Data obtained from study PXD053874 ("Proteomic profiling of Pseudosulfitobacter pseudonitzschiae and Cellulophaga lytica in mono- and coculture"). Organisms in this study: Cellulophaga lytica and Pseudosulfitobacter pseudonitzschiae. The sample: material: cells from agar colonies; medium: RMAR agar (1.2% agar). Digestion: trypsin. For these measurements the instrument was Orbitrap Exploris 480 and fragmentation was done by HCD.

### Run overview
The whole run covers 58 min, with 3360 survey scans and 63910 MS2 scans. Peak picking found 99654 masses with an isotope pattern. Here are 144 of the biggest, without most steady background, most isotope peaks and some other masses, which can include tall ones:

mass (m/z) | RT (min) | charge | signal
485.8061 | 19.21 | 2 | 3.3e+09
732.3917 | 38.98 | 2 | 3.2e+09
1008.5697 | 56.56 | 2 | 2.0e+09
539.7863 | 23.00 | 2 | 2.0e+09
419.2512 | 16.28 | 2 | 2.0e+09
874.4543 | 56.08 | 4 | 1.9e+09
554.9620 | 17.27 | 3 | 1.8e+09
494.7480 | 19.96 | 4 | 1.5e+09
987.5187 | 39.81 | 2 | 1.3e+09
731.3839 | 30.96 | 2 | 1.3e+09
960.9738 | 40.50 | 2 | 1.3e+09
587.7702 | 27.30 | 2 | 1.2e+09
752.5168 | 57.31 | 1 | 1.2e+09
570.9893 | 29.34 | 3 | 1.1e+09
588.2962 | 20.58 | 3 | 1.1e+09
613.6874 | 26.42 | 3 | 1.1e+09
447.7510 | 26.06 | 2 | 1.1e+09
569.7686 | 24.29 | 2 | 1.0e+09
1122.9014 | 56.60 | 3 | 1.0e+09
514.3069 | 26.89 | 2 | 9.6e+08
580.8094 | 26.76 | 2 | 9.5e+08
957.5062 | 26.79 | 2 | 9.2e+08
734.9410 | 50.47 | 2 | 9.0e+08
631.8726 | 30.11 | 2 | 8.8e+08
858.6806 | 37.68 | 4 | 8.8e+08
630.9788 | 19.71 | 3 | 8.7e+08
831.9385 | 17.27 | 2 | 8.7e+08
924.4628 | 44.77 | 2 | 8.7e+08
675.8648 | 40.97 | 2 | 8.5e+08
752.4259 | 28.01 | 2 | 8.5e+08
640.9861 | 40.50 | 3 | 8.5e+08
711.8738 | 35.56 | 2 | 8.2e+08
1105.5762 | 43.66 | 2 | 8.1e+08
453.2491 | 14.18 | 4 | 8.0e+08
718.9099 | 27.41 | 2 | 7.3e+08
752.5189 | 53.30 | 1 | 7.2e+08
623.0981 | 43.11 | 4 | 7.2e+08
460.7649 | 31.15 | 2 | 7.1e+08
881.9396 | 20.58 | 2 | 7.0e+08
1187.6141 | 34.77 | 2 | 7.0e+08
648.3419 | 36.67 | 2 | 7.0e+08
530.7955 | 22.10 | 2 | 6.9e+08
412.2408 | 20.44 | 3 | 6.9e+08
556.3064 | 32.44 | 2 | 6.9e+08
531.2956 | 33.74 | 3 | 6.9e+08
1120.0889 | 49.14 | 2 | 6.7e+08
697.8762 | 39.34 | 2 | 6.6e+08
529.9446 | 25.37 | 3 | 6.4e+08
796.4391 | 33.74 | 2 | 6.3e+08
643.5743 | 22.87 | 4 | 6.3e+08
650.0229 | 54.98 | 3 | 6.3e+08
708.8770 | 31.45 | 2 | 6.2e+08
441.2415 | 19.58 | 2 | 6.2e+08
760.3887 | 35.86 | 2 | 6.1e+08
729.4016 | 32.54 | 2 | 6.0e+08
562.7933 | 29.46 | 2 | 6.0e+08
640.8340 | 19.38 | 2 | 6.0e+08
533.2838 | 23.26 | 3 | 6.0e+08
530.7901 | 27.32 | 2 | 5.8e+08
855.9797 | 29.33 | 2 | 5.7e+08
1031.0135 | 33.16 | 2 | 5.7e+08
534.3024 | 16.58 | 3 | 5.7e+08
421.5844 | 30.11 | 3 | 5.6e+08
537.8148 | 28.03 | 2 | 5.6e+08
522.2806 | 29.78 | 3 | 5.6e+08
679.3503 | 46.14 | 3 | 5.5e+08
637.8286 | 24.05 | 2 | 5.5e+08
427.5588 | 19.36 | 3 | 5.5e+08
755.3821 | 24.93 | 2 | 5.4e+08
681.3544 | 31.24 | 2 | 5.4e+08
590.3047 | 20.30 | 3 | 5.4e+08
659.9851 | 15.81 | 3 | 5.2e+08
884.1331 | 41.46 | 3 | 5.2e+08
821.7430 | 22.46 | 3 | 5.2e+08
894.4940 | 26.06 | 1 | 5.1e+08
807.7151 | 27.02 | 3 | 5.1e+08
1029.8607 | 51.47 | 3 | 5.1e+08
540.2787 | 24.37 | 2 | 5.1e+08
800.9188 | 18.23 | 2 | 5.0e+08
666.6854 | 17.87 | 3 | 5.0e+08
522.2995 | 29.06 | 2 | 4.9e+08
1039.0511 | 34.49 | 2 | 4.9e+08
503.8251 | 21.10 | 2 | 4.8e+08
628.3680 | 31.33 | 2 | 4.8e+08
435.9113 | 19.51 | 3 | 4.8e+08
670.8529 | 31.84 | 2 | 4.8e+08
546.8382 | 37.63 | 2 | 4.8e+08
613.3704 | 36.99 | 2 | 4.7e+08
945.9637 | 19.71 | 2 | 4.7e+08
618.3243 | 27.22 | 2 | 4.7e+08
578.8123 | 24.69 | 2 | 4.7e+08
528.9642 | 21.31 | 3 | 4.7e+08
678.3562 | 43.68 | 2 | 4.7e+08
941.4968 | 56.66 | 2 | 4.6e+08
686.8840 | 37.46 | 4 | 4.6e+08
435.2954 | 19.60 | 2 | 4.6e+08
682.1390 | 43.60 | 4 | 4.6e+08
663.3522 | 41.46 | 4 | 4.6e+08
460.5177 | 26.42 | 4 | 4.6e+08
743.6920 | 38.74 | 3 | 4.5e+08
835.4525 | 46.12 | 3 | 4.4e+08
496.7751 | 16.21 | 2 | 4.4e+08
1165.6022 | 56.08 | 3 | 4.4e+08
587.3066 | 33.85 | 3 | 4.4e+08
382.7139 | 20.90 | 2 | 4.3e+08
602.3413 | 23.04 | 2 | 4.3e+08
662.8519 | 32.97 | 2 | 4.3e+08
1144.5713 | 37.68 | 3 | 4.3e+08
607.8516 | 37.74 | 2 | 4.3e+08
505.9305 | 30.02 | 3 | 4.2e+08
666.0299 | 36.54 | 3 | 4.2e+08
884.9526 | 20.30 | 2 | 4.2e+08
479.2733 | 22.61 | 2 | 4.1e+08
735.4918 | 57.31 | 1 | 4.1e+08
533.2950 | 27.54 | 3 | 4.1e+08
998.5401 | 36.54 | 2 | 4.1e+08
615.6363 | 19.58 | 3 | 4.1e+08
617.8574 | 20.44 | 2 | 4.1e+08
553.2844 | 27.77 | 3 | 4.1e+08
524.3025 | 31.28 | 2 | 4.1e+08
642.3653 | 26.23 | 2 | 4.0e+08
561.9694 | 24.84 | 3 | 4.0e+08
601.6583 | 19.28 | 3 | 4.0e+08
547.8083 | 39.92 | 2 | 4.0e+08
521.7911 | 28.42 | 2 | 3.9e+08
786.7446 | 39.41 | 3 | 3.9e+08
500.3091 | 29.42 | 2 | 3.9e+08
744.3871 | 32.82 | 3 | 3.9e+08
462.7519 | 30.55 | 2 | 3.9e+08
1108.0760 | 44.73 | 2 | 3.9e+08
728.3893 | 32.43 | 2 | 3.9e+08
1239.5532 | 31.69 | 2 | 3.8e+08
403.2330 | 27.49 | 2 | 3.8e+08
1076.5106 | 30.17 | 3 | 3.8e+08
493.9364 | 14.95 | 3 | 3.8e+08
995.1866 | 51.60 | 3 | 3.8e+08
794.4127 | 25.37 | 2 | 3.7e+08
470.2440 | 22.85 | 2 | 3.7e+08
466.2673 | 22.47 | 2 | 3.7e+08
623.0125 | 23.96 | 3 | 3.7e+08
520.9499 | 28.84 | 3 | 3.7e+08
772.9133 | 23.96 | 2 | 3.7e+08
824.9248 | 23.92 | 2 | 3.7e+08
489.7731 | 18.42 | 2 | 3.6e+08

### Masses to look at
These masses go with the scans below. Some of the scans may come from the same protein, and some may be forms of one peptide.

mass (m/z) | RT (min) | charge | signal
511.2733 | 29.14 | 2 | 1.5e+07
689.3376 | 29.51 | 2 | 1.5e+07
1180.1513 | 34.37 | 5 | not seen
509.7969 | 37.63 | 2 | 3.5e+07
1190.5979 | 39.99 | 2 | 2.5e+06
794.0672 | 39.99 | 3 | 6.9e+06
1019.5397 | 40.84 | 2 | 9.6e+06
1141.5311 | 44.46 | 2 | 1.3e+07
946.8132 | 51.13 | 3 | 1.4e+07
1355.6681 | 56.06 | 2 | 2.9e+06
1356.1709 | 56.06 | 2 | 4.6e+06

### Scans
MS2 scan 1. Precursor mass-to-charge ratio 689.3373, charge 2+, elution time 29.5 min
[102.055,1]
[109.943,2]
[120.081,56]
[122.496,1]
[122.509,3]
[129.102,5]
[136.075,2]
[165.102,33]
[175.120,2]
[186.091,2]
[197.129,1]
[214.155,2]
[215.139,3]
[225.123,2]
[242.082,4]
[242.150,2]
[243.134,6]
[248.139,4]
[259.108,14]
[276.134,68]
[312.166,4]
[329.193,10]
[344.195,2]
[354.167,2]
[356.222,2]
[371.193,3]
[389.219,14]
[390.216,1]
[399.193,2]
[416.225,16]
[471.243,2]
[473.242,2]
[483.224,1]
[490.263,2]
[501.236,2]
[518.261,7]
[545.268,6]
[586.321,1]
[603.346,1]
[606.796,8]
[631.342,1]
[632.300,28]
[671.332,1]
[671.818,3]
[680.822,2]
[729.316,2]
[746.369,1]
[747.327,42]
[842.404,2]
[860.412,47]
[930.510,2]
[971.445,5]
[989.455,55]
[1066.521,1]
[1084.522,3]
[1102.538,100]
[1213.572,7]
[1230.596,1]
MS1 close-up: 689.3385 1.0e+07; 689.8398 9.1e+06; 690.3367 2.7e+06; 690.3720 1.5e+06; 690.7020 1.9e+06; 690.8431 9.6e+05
First choice: FQLELDSESPGR
Chance of being right: 99%
Could also be: none
Assigned peaks: 102.055 Imm-E, 120.081 Imm-F, 175.120 y1, 214.155 int. QL-CO, 215.139 int. LE-CO, 225.123 int. LE-H2O, 242.150 int. QL, 243.134 int. LE, 248.139 a2, 259.108 b2-NH3, 276.134 b2, 312.166 y3-NH3, 329.193 y3, 371.193 int. QLE, 389.219 b3, 416.225 y4, 471.243 int. LELD, 490.263 a4, 501.236 b4-NH3, 518.261 b4, 545.268 y5, 603.346 a5, 606.796 y11-H2O 2+, 631.342 b5, 632.300 y6, 680.822 p-NH3 2+, 729.316 y7-H2O, 746.369 b6, 747.327 y7, 842.404 y8-H2O, 860.412 y8, 971.445 y9-H2O, 989.455 y9, 1084.522 y10-H2O, 1102.538 y10, 1213.572 y11-NH3, 1230.596 y11

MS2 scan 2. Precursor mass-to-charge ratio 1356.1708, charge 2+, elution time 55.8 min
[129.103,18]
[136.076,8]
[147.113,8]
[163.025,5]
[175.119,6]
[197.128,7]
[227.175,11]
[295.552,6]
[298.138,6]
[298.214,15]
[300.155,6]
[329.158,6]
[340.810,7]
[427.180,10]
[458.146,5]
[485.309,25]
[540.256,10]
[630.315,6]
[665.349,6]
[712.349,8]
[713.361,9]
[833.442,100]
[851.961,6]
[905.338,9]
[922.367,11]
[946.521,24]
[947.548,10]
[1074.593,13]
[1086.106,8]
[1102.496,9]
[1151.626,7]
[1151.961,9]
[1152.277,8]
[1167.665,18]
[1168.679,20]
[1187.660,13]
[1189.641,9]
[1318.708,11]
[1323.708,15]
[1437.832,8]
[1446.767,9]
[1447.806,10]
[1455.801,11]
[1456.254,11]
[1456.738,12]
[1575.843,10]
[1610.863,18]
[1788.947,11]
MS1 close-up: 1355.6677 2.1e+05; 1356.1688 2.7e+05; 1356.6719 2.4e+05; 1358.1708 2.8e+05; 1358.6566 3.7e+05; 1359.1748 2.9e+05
First choice: SFMDNNNVTLQQMLQLPAEEIFK at M+1
Chance of being right: 90%
Could also be: none
Assigned peaks: 129.103 y1-H2O, 147.113 y1, 298.138 int. PAE, 427.180 int. PAEE, 665.349 y5, 833.442 y7, 905.338 b8-NH3, 922.367 b8, 946.521 y8, 1074.593 y9, 1187.660 y10, 1318.708 y11, 1446.767 y12, 1788.947 y15

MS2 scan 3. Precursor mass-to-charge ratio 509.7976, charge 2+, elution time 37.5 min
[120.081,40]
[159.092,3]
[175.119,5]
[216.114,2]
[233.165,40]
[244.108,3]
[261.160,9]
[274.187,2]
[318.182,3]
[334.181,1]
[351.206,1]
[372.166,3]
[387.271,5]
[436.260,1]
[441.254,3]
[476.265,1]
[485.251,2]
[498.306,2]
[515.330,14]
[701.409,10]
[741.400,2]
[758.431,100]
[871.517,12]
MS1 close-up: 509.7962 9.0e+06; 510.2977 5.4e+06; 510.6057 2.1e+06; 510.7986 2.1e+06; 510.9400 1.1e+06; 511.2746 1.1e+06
First choice: FLGWQIVR
Chance of being right: 99%
Could also be: none
Assigned peaks: 120.081 Imm-F, 159.092 Imm-W, 175.119 y1, 216.114 int. GW-CO, 233.165 a2, 244.108 int. GW, 261.160 b2, 274.187 y2, 318.182 b3, 351.206 y5 2+, 372.166 int. GWQ, 387.271 y3, 436.260 y7 2+, 485.251 int. LGWQ, 498.306 y4-NH3, 515.330 y4, 701.409 y5, 741.400 y6-NH3, 758.431 y6, 871.517 y7

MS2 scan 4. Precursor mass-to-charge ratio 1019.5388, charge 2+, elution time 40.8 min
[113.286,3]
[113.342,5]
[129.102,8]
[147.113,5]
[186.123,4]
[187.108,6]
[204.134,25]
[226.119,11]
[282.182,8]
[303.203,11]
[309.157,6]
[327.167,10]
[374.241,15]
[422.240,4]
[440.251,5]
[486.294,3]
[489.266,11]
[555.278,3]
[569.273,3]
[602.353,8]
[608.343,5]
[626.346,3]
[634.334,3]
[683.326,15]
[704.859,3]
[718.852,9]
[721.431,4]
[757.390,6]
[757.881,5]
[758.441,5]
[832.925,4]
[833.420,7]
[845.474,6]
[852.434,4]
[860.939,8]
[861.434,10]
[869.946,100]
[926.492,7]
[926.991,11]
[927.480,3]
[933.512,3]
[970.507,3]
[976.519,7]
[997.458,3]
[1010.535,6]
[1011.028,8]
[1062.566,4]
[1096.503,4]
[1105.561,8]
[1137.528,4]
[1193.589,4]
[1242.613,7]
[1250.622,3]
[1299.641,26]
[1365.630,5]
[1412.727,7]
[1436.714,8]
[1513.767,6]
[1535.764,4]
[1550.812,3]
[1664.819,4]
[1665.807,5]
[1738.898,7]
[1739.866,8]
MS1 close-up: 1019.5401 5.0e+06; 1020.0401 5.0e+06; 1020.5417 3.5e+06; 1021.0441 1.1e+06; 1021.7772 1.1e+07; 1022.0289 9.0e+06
First choice: GAAPDGPEIAC[+71.0371]VKRLDIGGK
Chance of being right: 30%
Could also be: none
Assigned peaks: 129.102 y1-H2O, 147.113 y1, 186.123 y2-H2O, 187.108 y2-NH3, 204.134 y2, 374.241 y4, 489.266 y5, 602.353 y6, 832.925 b16 2+, 833.420 b16 2+ M+1, 1010.535 p-H2O 2+, 1011.028 p-NH3 2+

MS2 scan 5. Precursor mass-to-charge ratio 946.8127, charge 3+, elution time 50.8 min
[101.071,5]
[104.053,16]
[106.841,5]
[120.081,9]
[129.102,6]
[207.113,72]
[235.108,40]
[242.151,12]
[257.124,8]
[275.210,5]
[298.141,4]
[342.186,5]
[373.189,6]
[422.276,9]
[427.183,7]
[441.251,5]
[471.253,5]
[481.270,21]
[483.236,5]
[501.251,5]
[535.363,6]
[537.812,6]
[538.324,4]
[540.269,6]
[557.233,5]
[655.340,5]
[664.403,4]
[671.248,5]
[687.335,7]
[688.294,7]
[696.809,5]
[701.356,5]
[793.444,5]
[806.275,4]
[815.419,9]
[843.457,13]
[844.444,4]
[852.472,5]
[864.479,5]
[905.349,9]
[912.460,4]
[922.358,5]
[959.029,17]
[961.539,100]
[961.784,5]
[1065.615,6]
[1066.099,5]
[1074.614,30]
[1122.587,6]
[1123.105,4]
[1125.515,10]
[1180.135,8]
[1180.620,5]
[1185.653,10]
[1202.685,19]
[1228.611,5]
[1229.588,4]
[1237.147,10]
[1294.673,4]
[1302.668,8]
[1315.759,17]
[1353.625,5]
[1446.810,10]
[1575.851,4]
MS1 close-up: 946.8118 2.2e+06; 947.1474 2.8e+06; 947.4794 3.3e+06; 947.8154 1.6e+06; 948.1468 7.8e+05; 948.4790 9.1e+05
First choice: SFMDNNNVTLQQMLQLPAEEIFKK
Chance of being right: 99%
Could also be: none
Assigned peaks: 101.071 Imm-Q, 104.053 Imm-M, 120.081 Imm-F, 129.102 y1-H2O, 207.113 a2, 235.108 b2, 242.151 int. LQ, 257.124 int. QQ, 275.210 y2, 298.141 int. PAE, 373.189 int. QML, 422.276 y3, 427.183 int. PAEE, 471.253 int. TLQQ, 481.270 y8 2+, 501.251 int. LQQM, 535.363 y4, 537.812 y9 2+, 540.269 int. PAEEI, 664.403 y5, 687.335 int. PAEEIF, 793.444 y6, 806.275 b7-NH3, 843.457 y14-NH3 2+, 864.479 y7, 905.349 b8-NH3, 922.358 b8, 959.029 y16 2+, 961.539 y8, 1074.614 y9, 1122.587 y19 2+, 1185.653 y10-NH3, 1202.685 y10, 1228.611 y21-NH3 2+, 1237.147 y21 2+, 1302.668 y22 2+, 1315.759 y11, 1446.810 y12

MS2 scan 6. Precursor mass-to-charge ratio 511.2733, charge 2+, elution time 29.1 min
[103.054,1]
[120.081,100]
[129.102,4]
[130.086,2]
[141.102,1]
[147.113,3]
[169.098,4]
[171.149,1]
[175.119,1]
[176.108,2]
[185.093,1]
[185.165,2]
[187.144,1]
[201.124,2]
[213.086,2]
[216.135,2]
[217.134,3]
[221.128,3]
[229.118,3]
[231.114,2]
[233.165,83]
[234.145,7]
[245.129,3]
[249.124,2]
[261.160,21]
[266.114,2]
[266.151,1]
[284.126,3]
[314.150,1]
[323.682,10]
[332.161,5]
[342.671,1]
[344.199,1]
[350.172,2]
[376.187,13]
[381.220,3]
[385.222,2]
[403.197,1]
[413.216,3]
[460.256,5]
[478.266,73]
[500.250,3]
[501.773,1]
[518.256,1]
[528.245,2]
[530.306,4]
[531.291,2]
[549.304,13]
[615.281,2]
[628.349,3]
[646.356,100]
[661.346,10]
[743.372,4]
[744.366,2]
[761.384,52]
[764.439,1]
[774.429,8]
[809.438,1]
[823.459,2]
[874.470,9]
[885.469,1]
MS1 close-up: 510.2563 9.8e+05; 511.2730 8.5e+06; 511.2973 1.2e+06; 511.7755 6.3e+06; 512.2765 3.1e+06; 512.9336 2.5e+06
First choice: FLDPAPFSK
Chance of being right: 99%
Could also be: none
Assigned peaks: 120.081 Imm-F, 129.102 y1-H2O, 130.086 y1-NH3, 141.102 int. PA-CO, 147.113 y1, 169.098 int. PA, 185.093 int. DP-CO, 201.124 int. LD-CO, 213.086 int. DP, 216.135 y2-H2O, 217.134 int. PF-CO, 229.118 int. LD, 233.165 a2, 234.145 y2, 245.129 int. PF, 261.160 b2, 266.151 y5-H2O 2+, 284.126 int. DPA, 314.150 int. PFS-H2O, 323.682 y6 2+, 332.161 int. PFS, 376.187 b3, 403.197 int. APFS, 413.216 int. PAPF, 460.256 y4-H2O, 478.266 y4, 500.250 int. PAPFS, 531.291 y5-H2O, 549.304 y5, 628.349 y6-H2O, 646.356 y6, 743.372 y7-H2O, 761.384 y7, 874.470 y8

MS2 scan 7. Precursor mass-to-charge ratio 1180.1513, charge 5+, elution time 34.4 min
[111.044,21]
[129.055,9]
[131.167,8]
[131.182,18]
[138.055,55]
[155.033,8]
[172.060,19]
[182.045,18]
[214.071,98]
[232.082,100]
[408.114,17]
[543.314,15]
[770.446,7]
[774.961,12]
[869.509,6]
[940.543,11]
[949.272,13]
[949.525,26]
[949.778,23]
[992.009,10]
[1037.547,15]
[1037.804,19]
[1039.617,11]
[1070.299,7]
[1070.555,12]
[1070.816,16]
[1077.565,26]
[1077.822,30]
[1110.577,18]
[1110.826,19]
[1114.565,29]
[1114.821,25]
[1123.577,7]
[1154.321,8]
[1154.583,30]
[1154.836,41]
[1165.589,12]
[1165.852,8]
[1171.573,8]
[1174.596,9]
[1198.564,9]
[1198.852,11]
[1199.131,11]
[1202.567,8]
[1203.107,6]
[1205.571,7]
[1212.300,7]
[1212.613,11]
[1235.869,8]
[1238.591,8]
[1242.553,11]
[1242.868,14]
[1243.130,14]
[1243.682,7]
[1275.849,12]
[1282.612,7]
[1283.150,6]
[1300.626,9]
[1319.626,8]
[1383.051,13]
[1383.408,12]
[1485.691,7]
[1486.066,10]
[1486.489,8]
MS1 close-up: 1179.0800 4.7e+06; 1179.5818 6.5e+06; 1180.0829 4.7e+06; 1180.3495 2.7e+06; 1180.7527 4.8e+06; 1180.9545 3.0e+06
First choice: no confident match

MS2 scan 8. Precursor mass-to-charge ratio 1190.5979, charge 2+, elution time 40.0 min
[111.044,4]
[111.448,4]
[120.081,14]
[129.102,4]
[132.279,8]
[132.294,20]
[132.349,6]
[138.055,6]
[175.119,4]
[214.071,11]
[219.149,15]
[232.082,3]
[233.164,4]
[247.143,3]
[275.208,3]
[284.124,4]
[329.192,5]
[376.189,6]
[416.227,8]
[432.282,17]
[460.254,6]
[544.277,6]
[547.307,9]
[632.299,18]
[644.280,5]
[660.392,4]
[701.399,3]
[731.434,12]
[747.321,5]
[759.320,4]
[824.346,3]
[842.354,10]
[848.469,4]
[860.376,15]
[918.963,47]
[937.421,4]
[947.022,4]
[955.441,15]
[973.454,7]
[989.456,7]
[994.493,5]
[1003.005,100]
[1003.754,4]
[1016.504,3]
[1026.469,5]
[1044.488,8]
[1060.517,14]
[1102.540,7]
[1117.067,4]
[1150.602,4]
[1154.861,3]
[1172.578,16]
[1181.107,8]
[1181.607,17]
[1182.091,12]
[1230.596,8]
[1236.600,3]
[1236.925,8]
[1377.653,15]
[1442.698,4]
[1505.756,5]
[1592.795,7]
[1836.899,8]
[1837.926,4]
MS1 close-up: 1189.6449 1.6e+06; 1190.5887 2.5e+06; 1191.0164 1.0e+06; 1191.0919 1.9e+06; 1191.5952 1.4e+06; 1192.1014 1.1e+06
Relative to scan 1, this peptide measures about 1002.52 Da heavier. The peaks in common include that scan's y1, y3, y4, y6, y7, y9, y10 and y11.
First choice: FLDPAPFSKFQLELDSESPGR
Chance of being right: 99%
Could also be: none
Assigned peaks: 120.081 Imm-F, 175.119 y1, 233.164 a2, 284.124 int. DPA, 329.192 y3, 376.189 b3, 416.227 y4, 460.254 int. PFSK, 544.277 b5, 632.299 y6, 747.321 y7, 918.963 y16 2+, 989.456 y9, 994.493 y18-NH3 2+, 1003.005 y18 2+, 1060.517 y19 2+, 1102.540 y10, 1117.067 y20 2+, 1150.602 b10, 1181.607 p-H2O 2+, 1182.091 p-NH3 2+, 1230.596 y11, 1377.653 y12, 1505.756 y13, 1592.795 y14, 1836.899 y16

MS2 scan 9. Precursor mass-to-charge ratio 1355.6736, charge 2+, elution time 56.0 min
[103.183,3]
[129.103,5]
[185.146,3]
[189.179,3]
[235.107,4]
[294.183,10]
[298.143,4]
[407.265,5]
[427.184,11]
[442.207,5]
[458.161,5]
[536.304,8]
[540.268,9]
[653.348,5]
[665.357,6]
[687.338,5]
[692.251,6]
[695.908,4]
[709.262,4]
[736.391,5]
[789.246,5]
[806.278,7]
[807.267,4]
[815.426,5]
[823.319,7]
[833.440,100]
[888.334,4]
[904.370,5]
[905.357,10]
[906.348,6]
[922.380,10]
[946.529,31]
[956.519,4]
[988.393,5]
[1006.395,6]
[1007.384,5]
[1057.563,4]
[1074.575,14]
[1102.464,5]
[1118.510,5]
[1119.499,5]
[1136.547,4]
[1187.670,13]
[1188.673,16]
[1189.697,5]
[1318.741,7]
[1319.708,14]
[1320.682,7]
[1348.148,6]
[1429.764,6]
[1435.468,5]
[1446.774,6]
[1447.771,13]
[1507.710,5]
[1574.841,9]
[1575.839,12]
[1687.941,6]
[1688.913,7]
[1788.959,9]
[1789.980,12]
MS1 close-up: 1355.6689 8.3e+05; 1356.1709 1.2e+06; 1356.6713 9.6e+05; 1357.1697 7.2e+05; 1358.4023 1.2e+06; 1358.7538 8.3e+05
Against scan 5, this peptide measures about 128.08 Da lighter. The peaks in common include that scan's b2. Shifted by that mass: scan 5's y3 to 294.183 (y2 here), y6 to 665.357 (y5 here), y7 to 736.391 (y6 here), y8 to 833.440 (y7 here), y9 to 946.529 (y8 here).
First choice: SFMDNNNVTLQQMLQLPAEEIFK
Chance of being right: 99%
Could also be: none
Assigned peaks: 129.103 y1-H2O, 235.107 b2, 294.183 y2, 298.143 int. PAE, 407.265 y3, 427.184 int. PAEE, 442.207 int. NNNV, 536.304 y4, 540.268 int. PAEEI, 665.357 y5, 687.338 int. PAEEIF, 709.262 b6, 736.391 y6, 806.278 b7-NH3, 815.426 y7-H2O, 823.319 b7, 833.440 y7, 904.370 b8-H2O, 905.357 b8-NH3, 922.380 b8, 946.529 y8, 1006.395 b9-NH3, 1057.563 y9-NH3, 1074.575 y9, 1118.510 b10-H2O, 1119.499 b10-NH3, 1187.670 y10, 1188.673 y10 M+1, 1429.764 y12-NH3, 1446.774 y12, 1574.841 y13, 1575.839 y13 M+1, 1687.941 y14, 1788.959 y15

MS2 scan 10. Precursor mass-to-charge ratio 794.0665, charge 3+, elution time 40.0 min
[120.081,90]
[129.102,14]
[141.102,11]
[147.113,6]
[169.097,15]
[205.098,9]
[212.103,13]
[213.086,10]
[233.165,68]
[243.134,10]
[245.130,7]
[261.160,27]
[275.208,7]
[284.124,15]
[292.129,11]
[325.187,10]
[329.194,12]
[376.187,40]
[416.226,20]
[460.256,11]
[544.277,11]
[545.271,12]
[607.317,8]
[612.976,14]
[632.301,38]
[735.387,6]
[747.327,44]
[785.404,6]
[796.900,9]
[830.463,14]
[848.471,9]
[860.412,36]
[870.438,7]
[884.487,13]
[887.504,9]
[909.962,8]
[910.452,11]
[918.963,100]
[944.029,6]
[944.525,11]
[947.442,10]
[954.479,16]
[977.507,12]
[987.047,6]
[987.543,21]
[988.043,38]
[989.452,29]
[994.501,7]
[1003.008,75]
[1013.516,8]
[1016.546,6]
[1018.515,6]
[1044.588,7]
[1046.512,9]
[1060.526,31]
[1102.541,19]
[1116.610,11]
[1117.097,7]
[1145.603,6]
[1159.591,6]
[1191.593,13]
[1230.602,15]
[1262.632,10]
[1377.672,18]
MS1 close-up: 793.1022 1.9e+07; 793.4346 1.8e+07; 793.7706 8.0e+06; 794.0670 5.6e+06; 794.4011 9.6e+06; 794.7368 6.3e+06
The same neutral mass as scan 8, at another charge and at about the same time. Recurring here: scan 8's y7, y9, y10, y11, y12, y16 2+, y18 2+ and y19 2+.
First choice: FLDPAPFSKFQLELDSESPGR
Chance of being right: 99%
Could also be: none
Assigned peaks: 120.081 Imm-F, 141.102 int. PA-CO, 169.097 int. PA, 213.086 int. DP, 233.165 a2, 243.134 int. LE, 245.130 int. PF, 261.160 b2, 284.124 int. DPA, 329.194 y3, 376.187 b3, 416.226 y4, 460.256 int. PFSK, 544.277 b5, 545.271 y5, 632.301 y6, 735.387 int. PFSKFQ, 747.327 y7, 796.900 y14 2+, 860.412 y8, 870.438 y15 2+, 910.452 y16-NH3 2+, 918.963 y16 2+, 954.479 y17 2+, 989.452 y9, 994.501 y18-NH3 2+, 1003.008 y18 2+, 1060.526 y19 2+, 1102.541 y10, 1230.602 y11, 1377.672 y12

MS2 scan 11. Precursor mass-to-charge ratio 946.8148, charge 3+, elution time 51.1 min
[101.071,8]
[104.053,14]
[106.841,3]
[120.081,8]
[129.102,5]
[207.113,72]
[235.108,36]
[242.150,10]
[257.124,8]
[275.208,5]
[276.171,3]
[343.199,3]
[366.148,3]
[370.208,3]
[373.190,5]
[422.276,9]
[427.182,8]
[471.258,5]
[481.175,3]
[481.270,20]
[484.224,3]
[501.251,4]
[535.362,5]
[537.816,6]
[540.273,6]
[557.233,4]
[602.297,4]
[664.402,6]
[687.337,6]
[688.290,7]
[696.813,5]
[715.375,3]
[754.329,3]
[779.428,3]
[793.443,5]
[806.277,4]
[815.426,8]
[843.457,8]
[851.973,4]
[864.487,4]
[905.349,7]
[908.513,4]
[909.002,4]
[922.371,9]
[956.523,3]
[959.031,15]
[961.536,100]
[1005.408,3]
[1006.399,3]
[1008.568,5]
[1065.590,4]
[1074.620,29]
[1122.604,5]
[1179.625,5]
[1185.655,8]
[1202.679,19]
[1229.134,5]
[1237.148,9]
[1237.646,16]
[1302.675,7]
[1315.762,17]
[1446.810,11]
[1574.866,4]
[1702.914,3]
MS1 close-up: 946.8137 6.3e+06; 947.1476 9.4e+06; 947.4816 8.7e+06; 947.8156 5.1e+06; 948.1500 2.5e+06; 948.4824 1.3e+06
Same precursor as scan 5 and at about the same time. The peaks in common include that scan's y9 2+, y10, y11, y12, y16 2+, y19 2+, y21 2+ and y22 2+.
First choice: SFMDNNNVTLQQMLQLPAEEIFKK
Chance of being right: 99%
Could also be: none
Assigned peaks: 101.071 Imm-Q, 104.053 Imm-M, 120.081 Imm-F, 129.102 y1-H2O, 207.113 a2, 235.108 b2, 242.150 int. LQ, 257.124 int. QQ, 275.208 y2, 276.171 int. FK, 343.199 int. TLQ, 366.148 b3, 370.208 int. LQQ, 373.190 int. QML, 422.276 y3, 427.182 int. PAEE, 471.258 int. TLQQ, 481.175 b4, 481.270 y8 2+, 501.251 int. LQQM, 535.362 y4, 537.816 y9 2+, 664.402 y5, 687.337 int. PAEEIF, 779.428 y13-NH3 2+, 793.443 y6, 806.277 b7-NH3, 843.457 y14-NH3 2+, 851.973 y14 2+, 864.487 y7, 905.349 b8-NH3, 908.513 y15 2+, 922.371 b8, 959.031 y16 2+, 961.536 y8, 1005.408 b9-H2O, 1006.399 b9-NH3, 1008.568 y17 2+, 1065.590 y18 2+, 1074.620 y9, 1122.604 y19 2+, 1179.625 y20 2+, 1185.655 y10-NH3, 1202.679 y10, 1237.148 y21 2+, 1237.646 y21 2+ M+1, 1302.675 y22 2+, 1315.762 y11, 1446.810 y12, 1574.866 y13, 1702.914 y14

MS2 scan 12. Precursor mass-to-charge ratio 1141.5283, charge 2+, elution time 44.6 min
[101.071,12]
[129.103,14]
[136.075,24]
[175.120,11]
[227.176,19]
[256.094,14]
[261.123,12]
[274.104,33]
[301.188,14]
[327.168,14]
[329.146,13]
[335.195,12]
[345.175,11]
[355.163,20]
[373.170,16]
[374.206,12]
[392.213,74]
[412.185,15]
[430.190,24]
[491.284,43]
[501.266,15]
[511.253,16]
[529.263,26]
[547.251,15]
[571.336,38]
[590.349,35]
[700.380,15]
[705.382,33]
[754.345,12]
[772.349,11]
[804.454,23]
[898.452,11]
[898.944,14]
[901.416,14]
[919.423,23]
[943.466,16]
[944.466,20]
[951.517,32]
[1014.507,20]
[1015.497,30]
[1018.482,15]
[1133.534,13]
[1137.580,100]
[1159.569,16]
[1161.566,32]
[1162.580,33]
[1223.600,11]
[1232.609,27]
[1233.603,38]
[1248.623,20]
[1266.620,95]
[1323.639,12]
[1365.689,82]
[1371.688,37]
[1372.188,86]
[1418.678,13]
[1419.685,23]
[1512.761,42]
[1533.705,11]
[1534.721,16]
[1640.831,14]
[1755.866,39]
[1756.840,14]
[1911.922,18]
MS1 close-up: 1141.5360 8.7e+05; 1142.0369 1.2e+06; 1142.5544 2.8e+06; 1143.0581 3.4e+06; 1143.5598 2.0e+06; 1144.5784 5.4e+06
First choice: YTQQDLDWAFANEEPIWR
Chance of being right: 90%
Could also be: none
Assigned peaks: 101.071 Imm-Q, 136.075 Imm-Y, 175.120 y1, 571.336 y4, 700.380 y5, 943.466 y7, 1014.507 y8, 1161.566 y9, 1162.580 y9 M+1, 1232.609 y10, 1233.603 y10 M+1, 1418.678 y11, 1533.705 y12, 1534.721 y12 M+1

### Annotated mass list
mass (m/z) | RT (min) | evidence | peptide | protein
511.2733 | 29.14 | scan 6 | FLDPAPFSK | Gliding motility-associated lipoprotein GldB (F0RDR7)
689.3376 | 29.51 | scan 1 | FQLELDSESPGR | Gliding motility-associated lipoprotein GldB (F0RDR7)
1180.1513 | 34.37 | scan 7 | unknown | -
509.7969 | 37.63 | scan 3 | FLGWQIVR | Gliding motility-associated lipoprotein GldB (F0RDR7)
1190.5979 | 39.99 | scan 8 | FLDPAPFSKFQLELDSESPGR | Gliding motility-associated lipoprotein GldB (F0RDR7)
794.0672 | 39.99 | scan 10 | FLDPAPFSKFQLELDSESPGR | Gliding motility-associated lipoprotein GldB (F0RDR7)
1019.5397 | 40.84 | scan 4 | GAAPDGPEIAC[+71.0371]VKRLDIGGK (only a guess) | -
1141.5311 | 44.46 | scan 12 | YTQQDLDWAFANEEPIWR | Gliding motility-associated lipoprotein GldB (F0RDR7)
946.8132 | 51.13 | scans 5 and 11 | SFMDNNNVTLQQMLQLPAEEIFKK | Gliding motility-associated lipoprotein GldB (F0RDR7)
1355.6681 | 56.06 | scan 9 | SFMDNNNVTLQQMLQLPAEEIFK | Gliding motility-associated lipoprotein GldB (F0RDR7)
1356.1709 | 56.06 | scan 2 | SFMDNNNVTLQQMLQLPAEEIFK at M+1 | Gliding motility-associated lipoprotein GldB (F0RDR7)

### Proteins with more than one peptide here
- Scans 1, 2, 3, 5, 6, 8, 9, 10, 11 and 12: 7 peptides of Gliding motility-associated lipoprotein GldB (Celly_2006, F0RDR7). These scans cover residues 223-240, 259-279 and 283-314 of its 321 residues.